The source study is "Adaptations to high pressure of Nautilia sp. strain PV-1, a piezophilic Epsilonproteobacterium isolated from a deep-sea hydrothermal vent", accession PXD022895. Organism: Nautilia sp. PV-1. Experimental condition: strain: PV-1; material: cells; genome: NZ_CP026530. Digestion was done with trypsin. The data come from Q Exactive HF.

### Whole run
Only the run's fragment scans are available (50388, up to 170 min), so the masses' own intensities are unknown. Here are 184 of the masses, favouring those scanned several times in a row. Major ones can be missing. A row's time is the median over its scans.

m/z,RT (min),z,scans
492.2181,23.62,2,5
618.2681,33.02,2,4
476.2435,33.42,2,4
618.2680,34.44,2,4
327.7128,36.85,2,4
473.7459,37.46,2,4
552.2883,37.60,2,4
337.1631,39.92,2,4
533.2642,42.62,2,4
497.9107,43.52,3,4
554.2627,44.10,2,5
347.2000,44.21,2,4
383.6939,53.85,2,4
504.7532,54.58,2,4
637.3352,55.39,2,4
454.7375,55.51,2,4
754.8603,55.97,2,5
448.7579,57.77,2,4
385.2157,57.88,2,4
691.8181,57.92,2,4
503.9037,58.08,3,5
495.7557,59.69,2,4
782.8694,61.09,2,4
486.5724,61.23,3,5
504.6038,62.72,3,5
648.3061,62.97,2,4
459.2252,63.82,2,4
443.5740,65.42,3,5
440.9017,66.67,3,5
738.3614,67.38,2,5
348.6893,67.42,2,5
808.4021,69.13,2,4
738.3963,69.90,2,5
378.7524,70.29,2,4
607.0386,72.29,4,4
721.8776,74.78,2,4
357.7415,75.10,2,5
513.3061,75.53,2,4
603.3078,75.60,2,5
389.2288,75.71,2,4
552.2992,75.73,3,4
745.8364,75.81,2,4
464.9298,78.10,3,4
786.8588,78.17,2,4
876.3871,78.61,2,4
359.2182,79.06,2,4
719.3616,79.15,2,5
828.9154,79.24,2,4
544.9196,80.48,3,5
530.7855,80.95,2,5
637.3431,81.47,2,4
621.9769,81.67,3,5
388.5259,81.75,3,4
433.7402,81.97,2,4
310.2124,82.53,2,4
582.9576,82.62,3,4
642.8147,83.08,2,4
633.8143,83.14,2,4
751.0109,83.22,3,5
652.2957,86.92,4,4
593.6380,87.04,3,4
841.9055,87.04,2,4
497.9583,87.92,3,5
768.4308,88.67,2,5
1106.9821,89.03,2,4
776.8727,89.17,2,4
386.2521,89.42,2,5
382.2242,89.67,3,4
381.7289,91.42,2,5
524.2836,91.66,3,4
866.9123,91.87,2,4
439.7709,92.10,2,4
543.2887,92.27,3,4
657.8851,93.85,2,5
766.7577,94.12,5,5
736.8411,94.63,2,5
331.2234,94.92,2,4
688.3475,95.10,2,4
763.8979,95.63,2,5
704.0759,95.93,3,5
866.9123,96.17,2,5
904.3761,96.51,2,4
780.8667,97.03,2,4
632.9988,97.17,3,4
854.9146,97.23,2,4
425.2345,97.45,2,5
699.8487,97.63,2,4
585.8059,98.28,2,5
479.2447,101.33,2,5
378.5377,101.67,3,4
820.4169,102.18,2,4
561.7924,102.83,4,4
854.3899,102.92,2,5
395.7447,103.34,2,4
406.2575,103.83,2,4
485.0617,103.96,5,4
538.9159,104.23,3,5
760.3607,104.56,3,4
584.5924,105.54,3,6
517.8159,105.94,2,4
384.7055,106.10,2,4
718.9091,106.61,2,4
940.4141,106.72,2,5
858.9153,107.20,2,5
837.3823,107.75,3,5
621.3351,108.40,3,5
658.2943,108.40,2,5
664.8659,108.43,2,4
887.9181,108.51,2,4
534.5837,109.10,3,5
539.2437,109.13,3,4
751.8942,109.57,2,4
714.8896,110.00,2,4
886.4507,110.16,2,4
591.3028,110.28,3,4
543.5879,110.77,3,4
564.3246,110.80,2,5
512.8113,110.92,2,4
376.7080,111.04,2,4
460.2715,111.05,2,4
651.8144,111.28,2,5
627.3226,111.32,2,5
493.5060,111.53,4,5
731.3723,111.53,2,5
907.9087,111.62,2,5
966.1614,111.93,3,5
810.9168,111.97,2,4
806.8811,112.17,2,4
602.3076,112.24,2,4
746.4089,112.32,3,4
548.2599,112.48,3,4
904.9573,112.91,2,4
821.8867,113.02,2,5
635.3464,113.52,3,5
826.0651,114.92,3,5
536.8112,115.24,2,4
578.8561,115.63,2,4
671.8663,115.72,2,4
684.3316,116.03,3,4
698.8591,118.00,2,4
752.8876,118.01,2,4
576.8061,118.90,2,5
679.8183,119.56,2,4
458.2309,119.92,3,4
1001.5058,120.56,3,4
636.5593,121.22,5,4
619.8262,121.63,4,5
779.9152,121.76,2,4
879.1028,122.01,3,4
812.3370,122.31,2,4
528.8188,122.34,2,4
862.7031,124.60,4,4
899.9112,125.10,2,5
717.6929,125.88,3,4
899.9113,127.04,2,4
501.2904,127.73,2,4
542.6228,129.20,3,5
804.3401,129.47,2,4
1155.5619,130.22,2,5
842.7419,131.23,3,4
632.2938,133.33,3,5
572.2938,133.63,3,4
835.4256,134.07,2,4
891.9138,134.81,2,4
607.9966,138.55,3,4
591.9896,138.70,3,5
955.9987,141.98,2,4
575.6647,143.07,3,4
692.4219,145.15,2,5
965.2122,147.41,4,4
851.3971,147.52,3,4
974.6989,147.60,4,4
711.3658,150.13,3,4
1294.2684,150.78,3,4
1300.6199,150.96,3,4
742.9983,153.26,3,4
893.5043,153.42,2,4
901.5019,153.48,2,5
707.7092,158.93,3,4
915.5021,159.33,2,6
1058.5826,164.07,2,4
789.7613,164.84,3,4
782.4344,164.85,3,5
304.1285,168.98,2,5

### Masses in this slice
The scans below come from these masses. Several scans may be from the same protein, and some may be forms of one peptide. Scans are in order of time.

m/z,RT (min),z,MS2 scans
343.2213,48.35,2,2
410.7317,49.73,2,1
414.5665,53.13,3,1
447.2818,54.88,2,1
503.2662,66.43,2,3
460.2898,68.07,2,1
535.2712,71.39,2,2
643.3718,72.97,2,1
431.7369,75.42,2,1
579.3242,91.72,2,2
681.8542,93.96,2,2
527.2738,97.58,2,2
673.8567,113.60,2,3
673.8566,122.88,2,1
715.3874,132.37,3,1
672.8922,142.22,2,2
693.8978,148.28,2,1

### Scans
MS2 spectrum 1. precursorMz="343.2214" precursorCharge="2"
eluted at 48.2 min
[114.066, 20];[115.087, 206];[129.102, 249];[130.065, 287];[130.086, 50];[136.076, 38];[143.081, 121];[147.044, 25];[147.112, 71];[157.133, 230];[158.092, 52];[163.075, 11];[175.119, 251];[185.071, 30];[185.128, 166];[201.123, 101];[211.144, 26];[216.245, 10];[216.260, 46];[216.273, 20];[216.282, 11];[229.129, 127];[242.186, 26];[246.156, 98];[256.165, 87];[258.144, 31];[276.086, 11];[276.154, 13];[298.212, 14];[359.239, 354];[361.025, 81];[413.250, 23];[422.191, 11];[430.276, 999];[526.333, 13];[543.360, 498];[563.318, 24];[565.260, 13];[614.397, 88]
Putative peptide: AAIAIAR
Match confidence: very strong, 99%
Source protein: Inosine-5'-monophosphate dehydrogenase (guaB, B9L902, Nautilia profundicola)
Fragment ions:
- 115.087: a2
- 143.081: b2
- 157.133: int(AI-CO)
- 158.092: y1-NH3
- 175.119: y1
- 185.128: int(AI)
- 229.129: y2-NH3
- 246.156: y2
- 256.165: b3
- 298.212: int(IAI)
- 359.239: y3
- 413.250: y4-NH3
- 430.276: y4
- 526.333: y5-NH3
- 543.360: y5
- 614.397: y6

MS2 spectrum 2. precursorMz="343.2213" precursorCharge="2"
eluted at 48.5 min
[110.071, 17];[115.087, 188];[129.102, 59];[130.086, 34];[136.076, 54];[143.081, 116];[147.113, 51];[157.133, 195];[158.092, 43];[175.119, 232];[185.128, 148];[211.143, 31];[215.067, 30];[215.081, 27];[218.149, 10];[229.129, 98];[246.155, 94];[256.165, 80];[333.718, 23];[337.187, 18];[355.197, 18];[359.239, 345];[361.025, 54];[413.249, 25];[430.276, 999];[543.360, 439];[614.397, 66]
The same precursor as scan 1 and at about the same time. Recurring here: scan 1's b2, b3, y1, y2, y3, y4, y5 and y6.
Putative peptide: AAIAIAR
Match confidence: very strong, 99%
Source protein: Inosine-5'-monophosphate dehydrogenase (guaB, B9L902, Nautilia profundicola)
Fragment ions:
- 115.087: a2
- 143.081: b2
- 157.133: int(AI-CO)
- 158.092: y1-NH3
- 175.119: y1
- 185.128: int(AI)
- 229.129: y2-NH3
- 246.155: y2
- 256.165: b3
- 359.239: y3
- 413.249: y4-NH3
- 430.276: y4
- 543.360: y5
- 614.397: y6

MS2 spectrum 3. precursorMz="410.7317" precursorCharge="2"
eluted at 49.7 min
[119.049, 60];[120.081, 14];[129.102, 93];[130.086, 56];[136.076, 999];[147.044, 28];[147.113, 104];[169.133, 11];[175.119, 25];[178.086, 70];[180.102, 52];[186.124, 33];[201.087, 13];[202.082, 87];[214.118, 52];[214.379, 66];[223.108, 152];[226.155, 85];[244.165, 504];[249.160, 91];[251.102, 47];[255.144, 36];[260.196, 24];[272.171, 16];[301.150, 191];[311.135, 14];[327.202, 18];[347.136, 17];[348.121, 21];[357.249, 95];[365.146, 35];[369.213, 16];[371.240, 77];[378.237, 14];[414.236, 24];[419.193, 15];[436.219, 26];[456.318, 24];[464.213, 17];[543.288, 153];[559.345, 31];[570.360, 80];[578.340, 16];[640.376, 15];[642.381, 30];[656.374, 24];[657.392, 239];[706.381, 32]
Putative peptide: YSNVLPK
Match confidence: very strong, 99%
Source protein: Inosine-5'-monophosphate dehydrogenase (guaB, B9L902, Nautilia profundicola)
Fragment ions:
- 129.102: y1-H2O
- 130.086: y1-NH3
- 136.076: imm Y
- 147.113: y1
- 186.124: int(NV-CO)
- 202.082: int(SN)
- 214.118: int(NV)
- 223.108: a2
- 226.155: y2-H2O
- 244.165: y2
- 251.102: b2
- 301.150: int(SNV)
- 327.202: int(NVL)
- 347.136: b3-H2O
- 348.121: b3-NH3
- 357.249: y3
- 365.146: b3
- 414.236: int(SNVL)
- 436.219: a4
- 456.318: y4
- 464.213: b4
- 570.360: y5
- 657.392: y6

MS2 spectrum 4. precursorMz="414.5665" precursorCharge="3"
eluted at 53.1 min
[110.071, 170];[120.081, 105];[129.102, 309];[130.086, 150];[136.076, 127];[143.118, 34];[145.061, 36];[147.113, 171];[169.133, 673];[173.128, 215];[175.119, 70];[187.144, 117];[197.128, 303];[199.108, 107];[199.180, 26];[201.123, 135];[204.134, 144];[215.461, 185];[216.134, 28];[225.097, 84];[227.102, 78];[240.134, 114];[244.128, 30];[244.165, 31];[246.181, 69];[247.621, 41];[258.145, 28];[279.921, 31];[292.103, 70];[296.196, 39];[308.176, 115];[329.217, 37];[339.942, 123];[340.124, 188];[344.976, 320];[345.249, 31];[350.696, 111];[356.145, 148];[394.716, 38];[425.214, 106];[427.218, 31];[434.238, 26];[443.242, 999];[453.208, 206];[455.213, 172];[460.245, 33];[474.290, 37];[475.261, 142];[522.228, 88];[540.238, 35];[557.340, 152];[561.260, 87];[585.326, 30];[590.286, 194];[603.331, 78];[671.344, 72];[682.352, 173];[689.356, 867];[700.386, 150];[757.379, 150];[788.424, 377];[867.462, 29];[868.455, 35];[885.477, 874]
Putative peptide: ISGVPVVDRDGK
Match confidence: very strong, 99%
Source protein: Inosine-5'-monophosphate dehydrogenase (guaB, B9L902, Nautilia profundicola)
Fragment ions:
- 129.102: y1-H2O
- 130.086: y1-NH3
- 145.061: int(SG)
- 147.113: y1
- 169.133: int(VP-CO)
- 173.128: a2
- 197.128: int(VP)
- 201.123: b2
- 204.134: y2
- 240.134: b3-H2O
- 244.128: int(SGV)
- 258.145: b3
- 296.196: int(VPV)
- 394.716: y7(2+)
- 434.238: y8-H2O(2+)
- 443.242: y8(2+)
- 475.261: y4
- 590.286: y5
- 671.344: y6-H2O
- 682.352: int(PVVDRD)
- 689.356: y6
- 788.424: y7
- 867.462: y8-H2O
- 868.455: y8-NH3
- 885.477: y8

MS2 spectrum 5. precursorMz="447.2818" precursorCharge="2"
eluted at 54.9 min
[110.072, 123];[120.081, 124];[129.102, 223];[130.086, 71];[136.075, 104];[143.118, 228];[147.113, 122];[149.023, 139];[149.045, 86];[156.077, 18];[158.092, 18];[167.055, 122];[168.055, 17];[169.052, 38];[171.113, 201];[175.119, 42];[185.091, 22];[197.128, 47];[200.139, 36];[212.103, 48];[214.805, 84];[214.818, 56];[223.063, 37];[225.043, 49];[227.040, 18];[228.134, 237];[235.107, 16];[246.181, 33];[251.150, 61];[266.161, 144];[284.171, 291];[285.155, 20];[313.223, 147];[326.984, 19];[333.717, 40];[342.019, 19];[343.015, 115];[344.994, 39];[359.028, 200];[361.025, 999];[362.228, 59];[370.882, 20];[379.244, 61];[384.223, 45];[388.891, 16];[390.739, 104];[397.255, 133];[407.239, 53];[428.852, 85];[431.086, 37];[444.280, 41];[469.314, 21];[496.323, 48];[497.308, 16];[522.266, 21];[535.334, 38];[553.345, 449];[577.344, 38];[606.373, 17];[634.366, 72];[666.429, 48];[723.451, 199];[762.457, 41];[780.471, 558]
Putative peptide: LGGIGVIHK
Match confidence: very strong, 99%
Source protein: Inosine-5'-monophosphate dehydrogenase (guaB, B9L902, Nautilia profundicola)
Fragment ions:
- 110.072: imm H
- 129.102: y1-H2O
- 130.086: y1-NH3
- 143.118: a2
- 147.113: y1
- 171.113: b2
- 200.139: a3
- 228.134: b3
- 251.150: int(IH)
- 266.161: y2-H2O
- 284.171: y2
- 285.155: int(GGIG)
- 333.717: y6(2+)
- 362.228: y7(2+)
- 379.244: y3-H2O
- 390.739: y8(2+)
- 397.255: y3
- 407.239: int(GVIH)
- 469.314: a6
- 496.323: y4
- 497.308: b6
- 553.345: y5
- 666.429: y6
- 723.451: y7
- 780.471: y8

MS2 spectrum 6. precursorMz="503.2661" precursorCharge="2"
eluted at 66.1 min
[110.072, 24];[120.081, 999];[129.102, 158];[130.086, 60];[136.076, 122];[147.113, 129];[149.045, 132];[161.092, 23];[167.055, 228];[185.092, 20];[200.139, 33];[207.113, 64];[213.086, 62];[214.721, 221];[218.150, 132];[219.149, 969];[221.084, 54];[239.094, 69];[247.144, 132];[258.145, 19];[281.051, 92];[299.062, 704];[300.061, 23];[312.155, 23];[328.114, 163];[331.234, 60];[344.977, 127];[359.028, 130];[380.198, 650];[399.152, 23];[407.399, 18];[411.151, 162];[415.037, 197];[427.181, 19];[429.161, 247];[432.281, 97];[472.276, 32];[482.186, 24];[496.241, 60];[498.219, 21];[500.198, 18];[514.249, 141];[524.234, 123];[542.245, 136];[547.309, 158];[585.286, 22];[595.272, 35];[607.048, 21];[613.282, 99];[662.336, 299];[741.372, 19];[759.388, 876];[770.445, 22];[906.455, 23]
Putative peptide: VFPDDTIAK
Match confidence: very strong, 99%
Source protein: Inosine-5'-monophosphate dehydrogenase (guaB, B9L902, Nautilia profundicola)
Fragment ions:
- 120.081: imm F
- 129.102: y1-H2O
- 130.086: y1-NH3
- 147.113: y1
- 185.092: int(PD-CO)
- 200.139: y2-H2O
- 213.086: int(PD)
- 218.150: y2
- 219.149: a2
- 247.144: b2
- 328.114: int(PDD)
- 331.234: y3
- 380.198: y7(2+)
- 429.161: int(PDDT)
- 432.281: y4
- 542.245: int(PDDTI)
- 547.309: y5
- 613.282: int(PDDTIA)
- 662.336: y6
- 741.372: y7-H2O
- 759.388: y7
- 906.455: y8

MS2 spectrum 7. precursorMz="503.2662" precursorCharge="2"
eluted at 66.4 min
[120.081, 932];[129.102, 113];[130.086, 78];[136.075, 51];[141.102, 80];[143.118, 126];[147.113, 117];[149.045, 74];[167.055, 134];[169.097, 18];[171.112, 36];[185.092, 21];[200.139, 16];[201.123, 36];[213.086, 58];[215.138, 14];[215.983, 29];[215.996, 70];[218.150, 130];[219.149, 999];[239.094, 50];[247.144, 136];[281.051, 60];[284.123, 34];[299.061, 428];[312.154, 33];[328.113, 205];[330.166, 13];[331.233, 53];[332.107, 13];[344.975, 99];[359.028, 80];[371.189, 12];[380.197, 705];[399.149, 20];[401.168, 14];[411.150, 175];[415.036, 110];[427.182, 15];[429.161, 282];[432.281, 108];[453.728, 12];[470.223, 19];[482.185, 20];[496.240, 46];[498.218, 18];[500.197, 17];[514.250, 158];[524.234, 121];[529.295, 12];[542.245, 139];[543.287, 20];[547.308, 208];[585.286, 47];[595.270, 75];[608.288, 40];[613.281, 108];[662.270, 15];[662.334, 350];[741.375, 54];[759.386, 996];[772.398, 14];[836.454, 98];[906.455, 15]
Same precursor as scan 6 and at about the same time. Shared peaks include scan 6's y2, y3, y4, y5, y6, y7, y7(2+) and y8.
Putative peptide: VFPDDTIAK
Match confidence: very strong, 99%
Source protein: Inosine-5'-monophosphate dehydrogenase (guaB, B9L902, Nautilia profundicola)
Fragment ions:
- 120.081: imm F
- 129.102: y1-H2O
- 130.086: y1-NH3
- 147.113: y1
- 185.092: int(PD-CO)
- 200.139: y2-H2O
- 201.123: y2-NH3
- 213.086: int(PD)
- 215.138: int(TI)
- 218.150: y2
- 219.149: a2
- 247.144: b2
- 312.154: int(DTI-H2O)
- 328.113: int(PDD)
- 330.166: int(DTI)
- 331.233: y3
- 332.107: int(DDT)
- 371.189: y7-H2O(2+)
- 380.197: y7(2+)
- 429.161: int(PDDT)
- 432.281: y4
- 453.728: y8(2+)
- 529.295: y5-H2O
- 542.245: int(PDDTI)
- 547.308: y5
- 613.281: int(PDDTIA)
- 662.334: y6
- 741.375: y7-H2O
- 759.386: y7
- 906.455: y8

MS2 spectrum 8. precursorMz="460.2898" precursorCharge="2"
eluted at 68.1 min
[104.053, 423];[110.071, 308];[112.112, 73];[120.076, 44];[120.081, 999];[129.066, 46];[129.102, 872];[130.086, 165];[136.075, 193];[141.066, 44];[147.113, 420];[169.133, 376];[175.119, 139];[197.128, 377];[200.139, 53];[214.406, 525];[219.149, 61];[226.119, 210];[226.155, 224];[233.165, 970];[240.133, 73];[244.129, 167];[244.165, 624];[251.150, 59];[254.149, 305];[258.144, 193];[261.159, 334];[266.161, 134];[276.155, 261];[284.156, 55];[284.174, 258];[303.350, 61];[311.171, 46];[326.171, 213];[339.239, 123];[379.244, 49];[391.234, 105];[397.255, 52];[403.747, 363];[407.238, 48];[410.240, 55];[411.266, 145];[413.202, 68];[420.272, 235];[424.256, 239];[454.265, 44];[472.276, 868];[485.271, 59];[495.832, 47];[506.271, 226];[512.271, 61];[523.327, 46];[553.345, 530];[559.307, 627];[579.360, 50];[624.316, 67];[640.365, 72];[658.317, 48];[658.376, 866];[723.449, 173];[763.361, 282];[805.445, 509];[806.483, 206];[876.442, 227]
Putative peptide: not identified

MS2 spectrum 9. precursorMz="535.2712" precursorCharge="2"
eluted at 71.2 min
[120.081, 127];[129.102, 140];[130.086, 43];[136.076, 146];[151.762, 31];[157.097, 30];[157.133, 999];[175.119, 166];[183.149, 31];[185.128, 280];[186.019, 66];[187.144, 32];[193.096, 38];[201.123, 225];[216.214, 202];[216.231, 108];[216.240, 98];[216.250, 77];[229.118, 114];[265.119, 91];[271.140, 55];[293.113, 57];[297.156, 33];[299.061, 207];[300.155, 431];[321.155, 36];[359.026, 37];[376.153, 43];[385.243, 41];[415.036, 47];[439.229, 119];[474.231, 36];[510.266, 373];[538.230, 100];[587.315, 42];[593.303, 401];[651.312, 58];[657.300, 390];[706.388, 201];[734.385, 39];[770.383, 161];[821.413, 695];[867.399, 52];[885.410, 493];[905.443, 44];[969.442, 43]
Putative peptide: ALDIM(+15.99)ATYR
Match confidence: very strong, 99%
Source protein: Inosine-5'-monophosphate dehydrogenase (guaB, B9L902, Nautilia profundicola)
Fragment ions:
- 136.076: imm Y
- 157.133: a2
- 175.119: y1
- 185.128: b2
- 201.123: int(LD-CO)
- 229.118: int(LD)
- 265.119: int(TY)
- 300.155: b3
- 321.155: y2-NH3
- 376.153: int(DIM(+15.99))
- 439.229: y3
- 510.266: y4
- 593.303: y5-CH4SO
- 657.300: y5
- 706.388: y6-CH4SO
- 770.383: y6
- 821.413: y7-CH4SO
- 867.399: y7-H2O
- 885.410: y7

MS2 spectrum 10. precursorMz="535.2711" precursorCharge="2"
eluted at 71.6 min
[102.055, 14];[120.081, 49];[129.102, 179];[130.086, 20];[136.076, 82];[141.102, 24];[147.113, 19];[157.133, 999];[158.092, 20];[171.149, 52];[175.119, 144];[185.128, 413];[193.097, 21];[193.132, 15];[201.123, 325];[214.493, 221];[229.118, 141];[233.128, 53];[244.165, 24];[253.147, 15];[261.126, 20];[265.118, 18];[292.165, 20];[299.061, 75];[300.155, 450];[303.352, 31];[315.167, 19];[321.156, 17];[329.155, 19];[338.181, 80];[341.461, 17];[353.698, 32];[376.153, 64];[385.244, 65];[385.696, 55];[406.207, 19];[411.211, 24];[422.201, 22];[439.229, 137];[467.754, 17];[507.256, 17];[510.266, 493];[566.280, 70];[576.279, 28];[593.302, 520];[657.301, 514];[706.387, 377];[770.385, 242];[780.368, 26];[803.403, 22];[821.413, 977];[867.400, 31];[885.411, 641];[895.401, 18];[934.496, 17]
Same precursor as scan 9 and at about the same time. The peaks in common include scan 9's b2, b3, y1, y3, y4, y5, y6 and y7.
Putative peptide: ALDIM(+15.99)ATYR
Match confidence: very strong, 99%
Source protein: Inosine-5'-monophosphate dehydrogenase (guaB, B9L902, Nautilia profundicola)
Fragment ions:
- 136.076: imm Y
- 157.133: a2
- 158.092: y1-NH3
- 175.119: y1
- 185.128: b2
- 201.123: int(LD-CO)
- 229.118: int(LD)
- 261.126: int(IM(+15.99))
- 265.118: int(TY)
- 300.155: b3
- 321.156: y2-NH3
- 329.155: y5(2+)
- 338.181: y2
- 353.698: y6-CH4SO(2+)
- 376.153: int(DIM(+15.99))
- 385.696: y6(2+)
- 422.201: y3-NH3
- 439.229: y3
- 510.266: y4
- 593.302: y5-CH4SO
- 657.301: y5
- 706.387: y6-CH4SO
- 770.385: y6
- 821.413: y7-CH4SO
- 867.400: y7-H2O
- 885.411: y7
- 934.496: y8-CH4SO

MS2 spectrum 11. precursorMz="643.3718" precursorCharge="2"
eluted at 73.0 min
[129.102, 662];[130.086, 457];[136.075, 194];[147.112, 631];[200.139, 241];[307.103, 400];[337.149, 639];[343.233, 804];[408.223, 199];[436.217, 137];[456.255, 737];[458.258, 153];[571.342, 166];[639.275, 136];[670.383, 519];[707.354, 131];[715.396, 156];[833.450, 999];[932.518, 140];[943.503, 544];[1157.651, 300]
Putative peptide: KSESGIIIDPVK
Match confidence: strong, 90%
Source protein: Inosine-5'-monophosphate dehydrogenase (guaB, B9L902, Nautilia profundicola)
Fragment ions:
- 129.102: y1-H2O
- 130.086: y1-NH3
- 147.112: y1
- 343.233: y3
- 458.258: y4
- 571.342: y5
- 715.396: b7
- 943.503: b9
- 1157.651: y11

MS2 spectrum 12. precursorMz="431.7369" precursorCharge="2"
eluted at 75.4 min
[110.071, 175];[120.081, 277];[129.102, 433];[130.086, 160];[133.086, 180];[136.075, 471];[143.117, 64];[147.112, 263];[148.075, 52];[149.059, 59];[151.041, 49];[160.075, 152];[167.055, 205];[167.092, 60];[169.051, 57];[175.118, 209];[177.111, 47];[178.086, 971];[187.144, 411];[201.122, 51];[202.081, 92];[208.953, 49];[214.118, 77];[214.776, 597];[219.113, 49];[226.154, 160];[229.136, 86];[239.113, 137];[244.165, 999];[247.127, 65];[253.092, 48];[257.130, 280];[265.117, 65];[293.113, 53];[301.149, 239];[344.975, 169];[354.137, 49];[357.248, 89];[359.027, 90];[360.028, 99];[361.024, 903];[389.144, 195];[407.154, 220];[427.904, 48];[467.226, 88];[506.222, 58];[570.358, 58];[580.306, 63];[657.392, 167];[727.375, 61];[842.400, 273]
Relative to scan 3, this peptide measures about 42.01 Da heavier. The peaks in common include that scan's y1, y2, y3, y5 and y6. Moved by the same mass: that scan's b2 to 293.113, b3 to 407.154, b4 to 506.222.
Putative peptide: (+42.01)-YSNVLPK
Match confidence: strong, 90%
Source protein: Inosine-5'-monophosphate dehydrogenase (guaB, B9L902, Nautilia profundicola)
Fragment ions:
- 129.102: y1-H2O
- 130.086: y1-NH3
- 136.075: imm Y
- 147.112: y1
- 178.086: a1
- 226.154: y2-H2O
- 244.165: y2
- 265.117: a2
- 293.113: b2
- 301.149: int(SNV)
- 357.248: y3
- 389.144: b3-H2O
- 407.154: b3
- 506.222: b4
- 570.358: y5
- 657.392: y6

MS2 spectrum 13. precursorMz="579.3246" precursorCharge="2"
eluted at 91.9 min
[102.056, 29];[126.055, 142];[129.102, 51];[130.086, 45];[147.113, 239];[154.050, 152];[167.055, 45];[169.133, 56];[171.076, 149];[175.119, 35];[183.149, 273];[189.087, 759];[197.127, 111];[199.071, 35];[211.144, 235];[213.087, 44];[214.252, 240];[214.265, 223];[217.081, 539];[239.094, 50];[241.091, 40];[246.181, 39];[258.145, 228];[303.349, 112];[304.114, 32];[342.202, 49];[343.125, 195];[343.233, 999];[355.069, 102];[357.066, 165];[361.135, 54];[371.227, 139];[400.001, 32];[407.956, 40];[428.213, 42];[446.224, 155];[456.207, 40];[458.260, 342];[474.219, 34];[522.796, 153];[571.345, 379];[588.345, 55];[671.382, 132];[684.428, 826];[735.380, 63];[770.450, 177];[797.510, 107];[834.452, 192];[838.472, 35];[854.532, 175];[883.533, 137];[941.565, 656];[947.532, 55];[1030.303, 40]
Against scan 11, this peptide measures about 128.09 Da lighter. Recurring here: scan 11's y1, y3, y4 and y5.
Putative peptide: SESGIIIDPVK
Match confidence: very strong, 99%
Source protein: Inosine-5'-monophosphate dehydrogenase (guaB, B9L902, Nautilia profundicola)
Fragment ions:
- 102.056: imm E
- 129.102: y1-H2O
- 130.086: y1-NH3
- 147.113: y1
- 169.133: int(PV-CO)
- 189.087: a2
- 197.127: int(PV)
- 199.071: b2-H2O
- 213.087: int(DP)
- 217.081: b2
- 246.181: y2
- 258.145: int(SGI)
- 304.114: b3
- 342.202: int(IID)
- 343.125: b4-H2O
- 343.233: y3
- 361.135: b4
- 371.227: int(SGII)
- 446.224: a5
- 456.207: b5-H2O
- 458.260: y4
- 474.219: b5
- 571.345: y5
- 684.428: y6
- 797.510: y7
- 854.532: y8
- 941.565: y9
Apparently also in the isolation window: LPIVM(+15.99)TVVNR (2+), giving y1 175.119, b2 211.144, y5 588.345, b6 671.382, y6 735.380, b7 770.450, y7 834.452, y8 947.532

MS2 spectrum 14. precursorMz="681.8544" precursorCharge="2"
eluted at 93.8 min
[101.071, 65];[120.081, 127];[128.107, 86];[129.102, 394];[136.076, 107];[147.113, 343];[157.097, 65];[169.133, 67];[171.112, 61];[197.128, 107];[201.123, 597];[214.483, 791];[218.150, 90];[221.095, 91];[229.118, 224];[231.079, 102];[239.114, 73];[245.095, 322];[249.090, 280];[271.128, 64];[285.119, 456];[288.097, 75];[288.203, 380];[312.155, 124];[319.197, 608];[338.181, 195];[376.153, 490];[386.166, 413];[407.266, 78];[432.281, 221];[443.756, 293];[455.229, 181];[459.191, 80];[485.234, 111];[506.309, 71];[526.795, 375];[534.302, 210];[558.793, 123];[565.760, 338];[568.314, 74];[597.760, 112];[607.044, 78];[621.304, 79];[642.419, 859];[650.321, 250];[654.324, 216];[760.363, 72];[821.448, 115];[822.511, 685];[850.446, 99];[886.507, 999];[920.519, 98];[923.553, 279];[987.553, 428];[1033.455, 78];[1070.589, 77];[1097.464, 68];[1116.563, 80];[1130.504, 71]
Putative peptide: DLM(+15.99)TPM(+15.99)PLITAK
Match confidence: very strong, 99%
Source protein: Inosine-5'-monophosphate dehydrogenase (guaB, B9L902, Nautilia profundicola)
Fragment ions:
- 129.102: y1-H2O
- 147.113: y1
- 201.123: a2
- 218.150: y2
- 229.118: b2
- 312.155: b3-CH4SO
- 319.197: y3
- 376.153: b3
- 432.281: y4
- 443.756: y8(2+)
- 455.229: int(PM(+15.99)PL)
- 459.191: b4-H2O
- 558.793: y10-H2O(2+)
- 568.314: int(PM(+15.99)PLI)
- 642.419: y6
- 822.511: y8-CH4SO
- 886.507: y8
- 923.553: y9-CH4SO
- 987.553: y9
- 1070.589: y10-CH4SO

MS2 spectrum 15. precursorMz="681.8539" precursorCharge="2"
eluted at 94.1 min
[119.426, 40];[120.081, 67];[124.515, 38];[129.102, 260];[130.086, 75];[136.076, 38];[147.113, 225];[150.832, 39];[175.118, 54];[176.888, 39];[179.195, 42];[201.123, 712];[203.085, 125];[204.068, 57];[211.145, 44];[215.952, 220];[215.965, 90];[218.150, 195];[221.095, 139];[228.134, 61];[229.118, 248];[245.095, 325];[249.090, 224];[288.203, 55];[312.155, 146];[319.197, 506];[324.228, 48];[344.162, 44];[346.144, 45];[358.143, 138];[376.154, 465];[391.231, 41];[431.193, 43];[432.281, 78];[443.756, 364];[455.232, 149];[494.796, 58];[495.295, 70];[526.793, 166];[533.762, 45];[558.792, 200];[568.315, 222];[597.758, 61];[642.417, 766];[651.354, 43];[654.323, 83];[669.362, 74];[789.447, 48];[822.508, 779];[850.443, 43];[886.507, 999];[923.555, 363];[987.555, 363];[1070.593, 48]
Same precursor as scan 14 and at about the same time. The peaks in common include scan 14's y1, y2, y3, y4, y6, y8, y8(2+) and y9.
Putative peptide: DLM(+15.99)TPM(+15.99)PLITAK
Match confidence: very strong, 99%
Source protein: Inosine-5'-monophosphate dehydrogenase (guaB, B9L902, Nautilia profundicola)
Fragment ions:
- 129.102: y1-H2O
- 130.086: y1-NH3
- 147.113: y1
- 201.123: a2
- 211.145: int(PL)
- 218.150: y2
- 221.095: int(M(+15.99)T-CO)
- 229.118: b2
- 245.095: int(PM(+15.99))
- 249.090: int(M(+15.99)T)
- 312.155: b3-CH4SO
- 319.197: y3
- 324.228: int(PLI)
- 346.144: int(M(+15.99)TP)
- 358.143: b3-H2O
- 376.154: b3
- 432.281: y4
- 443.756: y8(2+)
- 455.232: int(PM(+15.99)PL)
- 558.792: y10-H2O(2+)
- 568.315: int(PM(+15.99)PLI)
- 642.417: y6
- 669.362: int(PM(+15.99)PLIT)
- 789.447: y7
- 822.508: y8-CH4SO
- 886.507: y8
- 923.555: y9-CH4SO
- 987.555: y9
- 1070.593: y10-CH4SO

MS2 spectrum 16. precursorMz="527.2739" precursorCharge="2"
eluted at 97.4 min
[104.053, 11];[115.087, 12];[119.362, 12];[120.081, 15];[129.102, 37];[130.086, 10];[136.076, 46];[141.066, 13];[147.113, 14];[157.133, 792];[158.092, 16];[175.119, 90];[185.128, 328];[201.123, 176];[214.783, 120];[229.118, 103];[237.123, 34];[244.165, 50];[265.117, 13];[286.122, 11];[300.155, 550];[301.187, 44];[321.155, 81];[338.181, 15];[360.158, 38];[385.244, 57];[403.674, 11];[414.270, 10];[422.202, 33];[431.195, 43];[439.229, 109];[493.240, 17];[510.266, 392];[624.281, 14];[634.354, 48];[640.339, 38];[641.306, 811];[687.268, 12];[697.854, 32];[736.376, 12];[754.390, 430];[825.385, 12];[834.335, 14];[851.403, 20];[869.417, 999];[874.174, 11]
Against scan 10, the neutral mass is about 15.99 Da lighter. Recurring here: that scan's b2, b3, y1, y2, y3 and y4. Moved by the same mass, divided by the ion's charge: that scan's y5 to 641.306, y5(2+) to 321.155, y6 to 754.390, y7 to 869.417.
Putative peptide: ALDIMATYR
Match confidence: very strong, 99%
Source protein: Inosine-5'-monophosphate dehydrogenase (guaB, B9L902, Nautilia profundicola)
Fragment ions:
- 104.053: imm M
- 136.076: imm Y
- 157.133: a2
- 158.092: y1-NH3
- 175.119: y1
- 185.128: b2
- 201.123: int(LD-CO)
- 229.118: int(LD)
- 237.123: int(TY-CO)
- 265.117: int(TY)
- 300.155: b3
- 321.155: y5(2+)
- 338.181: y2
- 360.158: int(DIM)
- 422.202: y3-NH3
- 431.195: int(DIMA)
- 439.229: y3
- 493.240: y4-NH3
- 510.266: y4
- 624.281: y5-NH3
- 641.306: y5
- 736.376: y6-H2O
- 754.390: y6
- 851.403: y7-H2O
- 869.417: y7

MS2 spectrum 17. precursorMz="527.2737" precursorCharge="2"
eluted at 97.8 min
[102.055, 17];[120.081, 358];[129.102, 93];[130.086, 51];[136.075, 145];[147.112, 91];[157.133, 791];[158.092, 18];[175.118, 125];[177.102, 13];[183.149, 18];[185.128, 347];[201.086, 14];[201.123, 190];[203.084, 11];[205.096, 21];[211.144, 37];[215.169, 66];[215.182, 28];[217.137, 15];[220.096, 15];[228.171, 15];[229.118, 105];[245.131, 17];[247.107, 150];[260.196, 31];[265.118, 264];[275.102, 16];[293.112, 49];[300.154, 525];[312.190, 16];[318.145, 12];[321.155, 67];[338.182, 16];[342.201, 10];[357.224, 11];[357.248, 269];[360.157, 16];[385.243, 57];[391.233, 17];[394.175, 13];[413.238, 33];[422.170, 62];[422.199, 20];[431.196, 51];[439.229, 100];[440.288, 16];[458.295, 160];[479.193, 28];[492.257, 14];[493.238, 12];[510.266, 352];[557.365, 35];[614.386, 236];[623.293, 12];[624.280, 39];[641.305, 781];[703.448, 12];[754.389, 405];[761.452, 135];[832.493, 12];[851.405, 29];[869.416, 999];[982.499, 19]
The same precursor as scan 16 and at about the same time. The peaks in common include scan 16's y1, y2, y3, y4, y5, y5(2+), y6 and y7.
Putative peptide: ALDIMATYR
Match confidence: very strong, 99%
Source protein: Inosine-5'-monophosphate dehydrogenase (guaB, B9L902, Nautilia profundicola)
Fragment ions:
- 136.075: imm Y
- 157.133: a2
- 158.092: y1-NH3
- 175.118: y1
- 185.128: b2
- 201.123: int(LD-CO)
- 203.084: int(MA)
- 217.137: int(IM-CO)
- 229.118: int(LD)
- 245.131: int(IM)
- 247.107: int(TY-H2O)
- 265.118: int(TY)
- 300.154: b3
- 321.155: y5(2+)
- 338.182: y2
- 342.201: int(LDI)
- 360.157: int(DIM)
- 385.243: a4
- 413.238: b4
- 422.199: y3-NH3
- 431.196: int(DIMA)
- 439.229: y3
- 492.257: y4-H2O
- 493.238: y4-NH3
- 510.266: y4
- 623.293: y5-H2O
- 624.280: y5-NH3
- 641.305: y5
- 754.389: y6
- 851.405: y7-H2O
- 869.416: y7
- 982.499: y8
Apparently also in the isolation window: EYFGVTPLK (2+), giving y1 147.112, y2 260.196, b2 293.112, y3 357.248, y4 458.295, y5 557.365, y6 614.386, y7 761.452

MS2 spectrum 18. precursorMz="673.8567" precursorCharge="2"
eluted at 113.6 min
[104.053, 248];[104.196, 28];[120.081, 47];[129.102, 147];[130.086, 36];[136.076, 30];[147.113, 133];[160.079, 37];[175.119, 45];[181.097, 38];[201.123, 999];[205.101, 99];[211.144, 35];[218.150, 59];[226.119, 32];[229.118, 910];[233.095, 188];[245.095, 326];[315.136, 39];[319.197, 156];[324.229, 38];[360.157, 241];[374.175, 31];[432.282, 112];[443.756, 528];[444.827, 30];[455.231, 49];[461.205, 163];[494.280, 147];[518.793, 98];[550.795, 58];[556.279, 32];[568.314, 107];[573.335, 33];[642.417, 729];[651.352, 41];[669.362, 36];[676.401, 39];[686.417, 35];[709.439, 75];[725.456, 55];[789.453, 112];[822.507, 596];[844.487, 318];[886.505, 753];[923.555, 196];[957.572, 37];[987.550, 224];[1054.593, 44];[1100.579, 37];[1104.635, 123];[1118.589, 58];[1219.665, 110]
Against scan 15, this peptide measures about 15.99 Da lighter. The peaks in common include that scan's y2, y3, y4, y6, y7, y8, y8(2+) and y9. Moved by the same mass: scan 15's b3 to 360.157.
Putative peptide: DLMTPM(+15.99)PLITAK
Match confidence: very strong, 99%
Source protein: Inosine-5'-monophosphate dehydrogenase (guaB, B9L902, Nautilia profundicola)
Fragment ions:
- 104.053: imm M
- 129.102: y1-H2O
- 130.086: y1-NH3
- 147.113: y1
- 201.123: a2
- 205.101: int(MT-CO)
- 211.144: int(PL)
- 218.150: y2
- 229.118: b2
- 233.095: int(MT)
- 245.095: int(PM(+15.99))
- 319.197: y3
- 324.229: int(PLI)
- 360.157: b3
- 432.282: y4
- 443.756: y8(2+)
- 455.231: int(PM(+15.99)PL)
- 461.205: b4
- 494.280: y9(2+)
- 550.795: y10-H2O(2+)
- 568.314: int(PM(+15.99)PLI)
- 642.417: y6
- 669.362: int(PM(+15.99)PLIT)
- 725.456: y7-CH4SO
- 789.453: y7
- 822.507: y8-CH4SO
- 886.505: y8
- 923.555: y9-CH4SO
- 987.550: y9
- 1054.593: y10-CH4SO
- 1100.579: y10-H2O
- 1118.589: y10

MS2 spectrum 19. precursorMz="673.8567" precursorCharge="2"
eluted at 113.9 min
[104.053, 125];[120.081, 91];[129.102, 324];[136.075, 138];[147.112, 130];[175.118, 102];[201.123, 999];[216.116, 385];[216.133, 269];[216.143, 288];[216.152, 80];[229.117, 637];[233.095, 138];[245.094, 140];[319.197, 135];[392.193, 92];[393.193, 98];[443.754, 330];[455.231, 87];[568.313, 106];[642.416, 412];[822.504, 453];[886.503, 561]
The same precursor as scan 18 and at about the same time. The peaks in common include that scan's b2, y1, y3, y6, y8 and y8(2+).
Putative peptide: DLMTPM(+15.99)PLITAK
Match confidence: strong, 90%
Source protein: Inosine-5'-monophosphate dehydrogenase (guaB, B9L902, Nautilia profundicola)
Fragment ions:
- 104.053: imm M
- 129.102: y1-H2O
- 147.112: y1
- 201.123: a2
- 229.117: b2
- 233.095: int(MT)
- 245.094: int(PM(+15.99))
- 319.197: y3
- 443.754: y8(2+)
- 455.231: int(PM(+15.99)PL)
- 568.313: int(PM(+15.99)PLI)
- 642.416: y6
- 822.504: y8-CH4SO
- 886.503: y8

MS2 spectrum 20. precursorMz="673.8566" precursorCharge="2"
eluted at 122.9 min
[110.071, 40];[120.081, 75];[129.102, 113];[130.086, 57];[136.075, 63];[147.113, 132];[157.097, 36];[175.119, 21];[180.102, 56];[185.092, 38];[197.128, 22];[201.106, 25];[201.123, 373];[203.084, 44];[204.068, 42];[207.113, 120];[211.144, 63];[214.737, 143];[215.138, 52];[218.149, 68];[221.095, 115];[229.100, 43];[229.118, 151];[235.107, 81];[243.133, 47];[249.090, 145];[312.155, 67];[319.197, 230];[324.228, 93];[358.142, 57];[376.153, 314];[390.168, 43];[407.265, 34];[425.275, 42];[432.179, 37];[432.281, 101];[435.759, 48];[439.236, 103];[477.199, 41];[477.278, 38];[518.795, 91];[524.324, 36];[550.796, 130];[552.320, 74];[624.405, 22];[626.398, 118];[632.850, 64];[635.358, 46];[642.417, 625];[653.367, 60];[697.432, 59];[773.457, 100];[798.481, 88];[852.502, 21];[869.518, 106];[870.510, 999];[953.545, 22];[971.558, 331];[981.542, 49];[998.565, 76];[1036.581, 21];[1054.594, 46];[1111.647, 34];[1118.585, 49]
Same precursor as scan 18, but 9 min later. A modification may sit on another residue here, which would move the fragments between the two sites. Shared peaks include scan 18's b2, y1, y2, y3, y4, y6 and y10.
Putative peptide: DLM(+15.99)TPMPLITAK
Match confidence: very strong, 99%
Source protein: Inosine-5'-monophosphate dehydrogenase (guaB, B9L902, Nautilia profundicola)
Fragment ions:
- 129.102: y1-H2O
- 130.086: y1-NH3
- 147.113: y1
- 197.128: int(IT-H2O)
- 201.106: int(PM-CO)
- 201.123: a2
- 211.144: int(PL)
- 215.138: int(IT)
- 218.149: y2
- 221.095: int(M(+15.99)T-CO)
- 229.100: int(PM)
- 229.118: b2
- 249.090: int(M(+15.99)T)
- 312.155: b3-CH4SO
- 319.197: y3
- 324.228: int(PLI)
- 358.142: b3-H2O
- 376.153: b3
- 425.275: int(PLIT)
- 432.281: y4
- 435.759: y8(2+)
- 439.236: int(PMPL)
- 477.199: b4
- 477.278: y9-H2O(2+)
- 550.796: y10-H2O(2+)
- 552.320: int(PMPLI)
- 624.405: y6-H2O
- 642.417: y6
- 653.367: int(PMPLIT)
- 773.457: y7
- 852.502: y8-H2O
- 870.510: y8
- 953.545: y9-H2O
- 971.558: y9
- 1054.594: y10-CH4SO
- 1118.585: y10

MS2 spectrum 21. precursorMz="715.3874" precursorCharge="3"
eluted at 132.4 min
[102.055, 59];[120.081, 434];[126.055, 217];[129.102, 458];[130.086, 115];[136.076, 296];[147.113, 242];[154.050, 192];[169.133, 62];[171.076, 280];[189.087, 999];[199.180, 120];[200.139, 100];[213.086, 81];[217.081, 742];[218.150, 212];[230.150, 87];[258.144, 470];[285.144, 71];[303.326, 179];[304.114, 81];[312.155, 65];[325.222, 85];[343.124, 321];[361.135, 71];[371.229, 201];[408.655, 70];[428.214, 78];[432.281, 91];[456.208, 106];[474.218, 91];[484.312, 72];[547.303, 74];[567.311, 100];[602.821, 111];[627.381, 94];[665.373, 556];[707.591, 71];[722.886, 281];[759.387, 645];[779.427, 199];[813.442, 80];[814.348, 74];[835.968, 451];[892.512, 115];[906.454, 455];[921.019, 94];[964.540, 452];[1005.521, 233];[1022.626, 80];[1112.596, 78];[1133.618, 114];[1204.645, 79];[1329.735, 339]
Compared with scan 13, the neutral mass is about 986.51 Da heavier. Recurring here: that scan's b2, b3, b4, b5 and y1. Shifted by that mass: that scan's y3 to 1329.735 (y12 here).
Putative peptide: SESGIIIDPVKVFPDDTIAK
Match confidence: very strong, 99%
Source protein: Inosine-5'-monophosphate dehydrogenase (guaB, B9L902, Nautilia profundicola)
Fragment ions:
- 102.055: imm E
- 120.081: imm F
- 129.102: y1-H2O
- 130.086: y1-NH3
- 147.113: y1
- 189.087: a2
- 200.139: y2-H2O
- 213.086: int(DP)
- 217.081: b2
- 218.150: y2
- 258.144: int(SGI)
- 304.114: b3
- 312.155: int(DPV)
- 325.222: int(PVK)
- 343.124: b4-H2O
- 361.135: b4
- 371.229: int(SGII)
- 432.281: y4
- 456.208: b5-H2O
- 474.218: b5
- 547.303: y5
- 567.311: y10(2+)
- 665.373: y12(2+)
- 722.886: y13(2+)
- 759.387: y7
- 779.427: y14(2+)
- 835.968: y15(2+)
- 892.512: y16(2+)
- 906.454: y8
- 921.019: y17(2+)
- 964.540: y18(2+)
- 1005.521: y9
- 1133.618: y10
- 1329.735: y12

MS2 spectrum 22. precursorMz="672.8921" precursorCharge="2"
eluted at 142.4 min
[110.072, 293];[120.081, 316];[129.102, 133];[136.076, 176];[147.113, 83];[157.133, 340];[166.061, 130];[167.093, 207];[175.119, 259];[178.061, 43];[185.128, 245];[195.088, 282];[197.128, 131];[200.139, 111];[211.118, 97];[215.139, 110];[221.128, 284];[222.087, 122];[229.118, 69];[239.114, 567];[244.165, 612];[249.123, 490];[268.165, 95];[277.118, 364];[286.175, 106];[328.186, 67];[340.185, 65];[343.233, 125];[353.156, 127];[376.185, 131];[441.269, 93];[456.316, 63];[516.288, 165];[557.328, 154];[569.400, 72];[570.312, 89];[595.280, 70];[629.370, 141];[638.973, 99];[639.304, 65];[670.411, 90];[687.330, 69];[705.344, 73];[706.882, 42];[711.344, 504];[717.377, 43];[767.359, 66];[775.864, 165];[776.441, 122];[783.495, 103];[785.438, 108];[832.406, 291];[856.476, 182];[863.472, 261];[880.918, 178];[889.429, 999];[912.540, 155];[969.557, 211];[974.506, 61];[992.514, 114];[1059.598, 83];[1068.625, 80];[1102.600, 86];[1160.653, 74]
Putative peptide: ALTFEDVLLVPK
Match confidence: very strong, 99%
Source protein: Inosine-5'-monophosphate dehydrogenase (guaB, B9L902, Nautilia profundicola)
Fragment ions:
- 120.081: imm F
- 129.102: y1-H2O
- 147.113: y1
- 157.133: a2
- 185.128: b2
- 244.165: y2
- 268.165: b3-H2O
- 286.175: b3
- 328.186: int(DVL)
- 343.233: y3
- 441.269: int(DVLL)
- 456.316: y4
- 569.400: y5
- 783.495: y7
- 912.540: y8
- 1059.598: y9
- 1160.653: y10

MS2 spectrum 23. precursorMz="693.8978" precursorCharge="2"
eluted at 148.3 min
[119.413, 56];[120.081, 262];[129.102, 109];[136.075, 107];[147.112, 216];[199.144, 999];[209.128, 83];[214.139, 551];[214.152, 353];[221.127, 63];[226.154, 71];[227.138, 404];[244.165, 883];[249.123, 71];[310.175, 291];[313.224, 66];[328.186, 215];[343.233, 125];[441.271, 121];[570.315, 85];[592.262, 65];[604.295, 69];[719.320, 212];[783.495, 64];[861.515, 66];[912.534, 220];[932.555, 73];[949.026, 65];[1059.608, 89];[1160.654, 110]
Against scan 22, the neutral mass is about 42.01 Da heavier. Recurring here: that scan's y1, y2, y3, y7, y8, y9 and y10. Moved by the same mass: scan 22's b2 to 227.138, b3 to 328.186.
Putative peptide: (+42.01)-ALTFEDVLLVPK
Match confidence: strong, 85%
Source protein: Inosine-5'-monophosphate dehydrogenase (guaB, B9L902, Nautilia profundicola)
Fragment ions:
- 120.081: imm F
- 129.102: y1-H2O
- 147.112: y1
- 199.144: a2
- 209.128: b2-H2O
- 221.127: int(TF-CO)
- 226.154: y2-H2O
- 227.138: b2
- 244.165: y2
- 249.123: int(TF)
- 310.175: b3-H2O
- 328.186: b3
- 343.233: y3
- 441.271: int(DVLL)
- 604.295: b5
- 719.320: b6
- 783.495: y7
- 912.534: y8
- 1059.608: y9
- 1160.654: y10

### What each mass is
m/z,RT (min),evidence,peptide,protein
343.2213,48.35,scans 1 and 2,AAIAIAR,guaB
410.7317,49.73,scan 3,YSNVLPK,guaB
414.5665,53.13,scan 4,ISGVPVVDRDGK,guaB
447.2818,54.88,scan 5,LGGIGVIHK,guaB
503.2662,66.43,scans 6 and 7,VFPDDTIAK,guaB
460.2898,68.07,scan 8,unlabelled,-
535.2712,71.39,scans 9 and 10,ALDIM(+15.99)ATYR,guaB
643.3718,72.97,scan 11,KSESGIIIDPVK,guaB
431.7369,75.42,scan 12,(+42.01)-YSNVLPK,guaB
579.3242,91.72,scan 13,SESGIIIDPVK,guaB
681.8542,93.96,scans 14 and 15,DLM(+15.99)TPM(+15.99)PLITAK,guaB
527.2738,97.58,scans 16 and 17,ALDIMATYR,guaB
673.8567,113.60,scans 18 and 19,DLMTPM(+15.99)PLITAK,guaB
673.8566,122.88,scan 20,DLM(+15.99)TPMPLITAK,guaB
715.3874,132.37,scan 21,SESGIIIDPVKVFPDDTIAK,guaB
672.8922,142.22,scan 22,ALTFEDVLLVPK,guaB
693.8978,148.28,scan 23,(+42.01)-ALTFEDVLLVPK,guaB

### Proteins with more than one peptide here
- Scans 1, 2, 3, 4, 5, 6, 7, 9, 10, 11, 12, 13, 14, 15, 16, 17, 18, 19, 20, 21, 22 and 23: 11 peptides of Inosine-5'-monophosphate dehydrogenase (guaB, B9L902, Nautilia profundicola). These scans cover residues 7-25, 56-71, 87-128 and 150-161 of its 482 residues.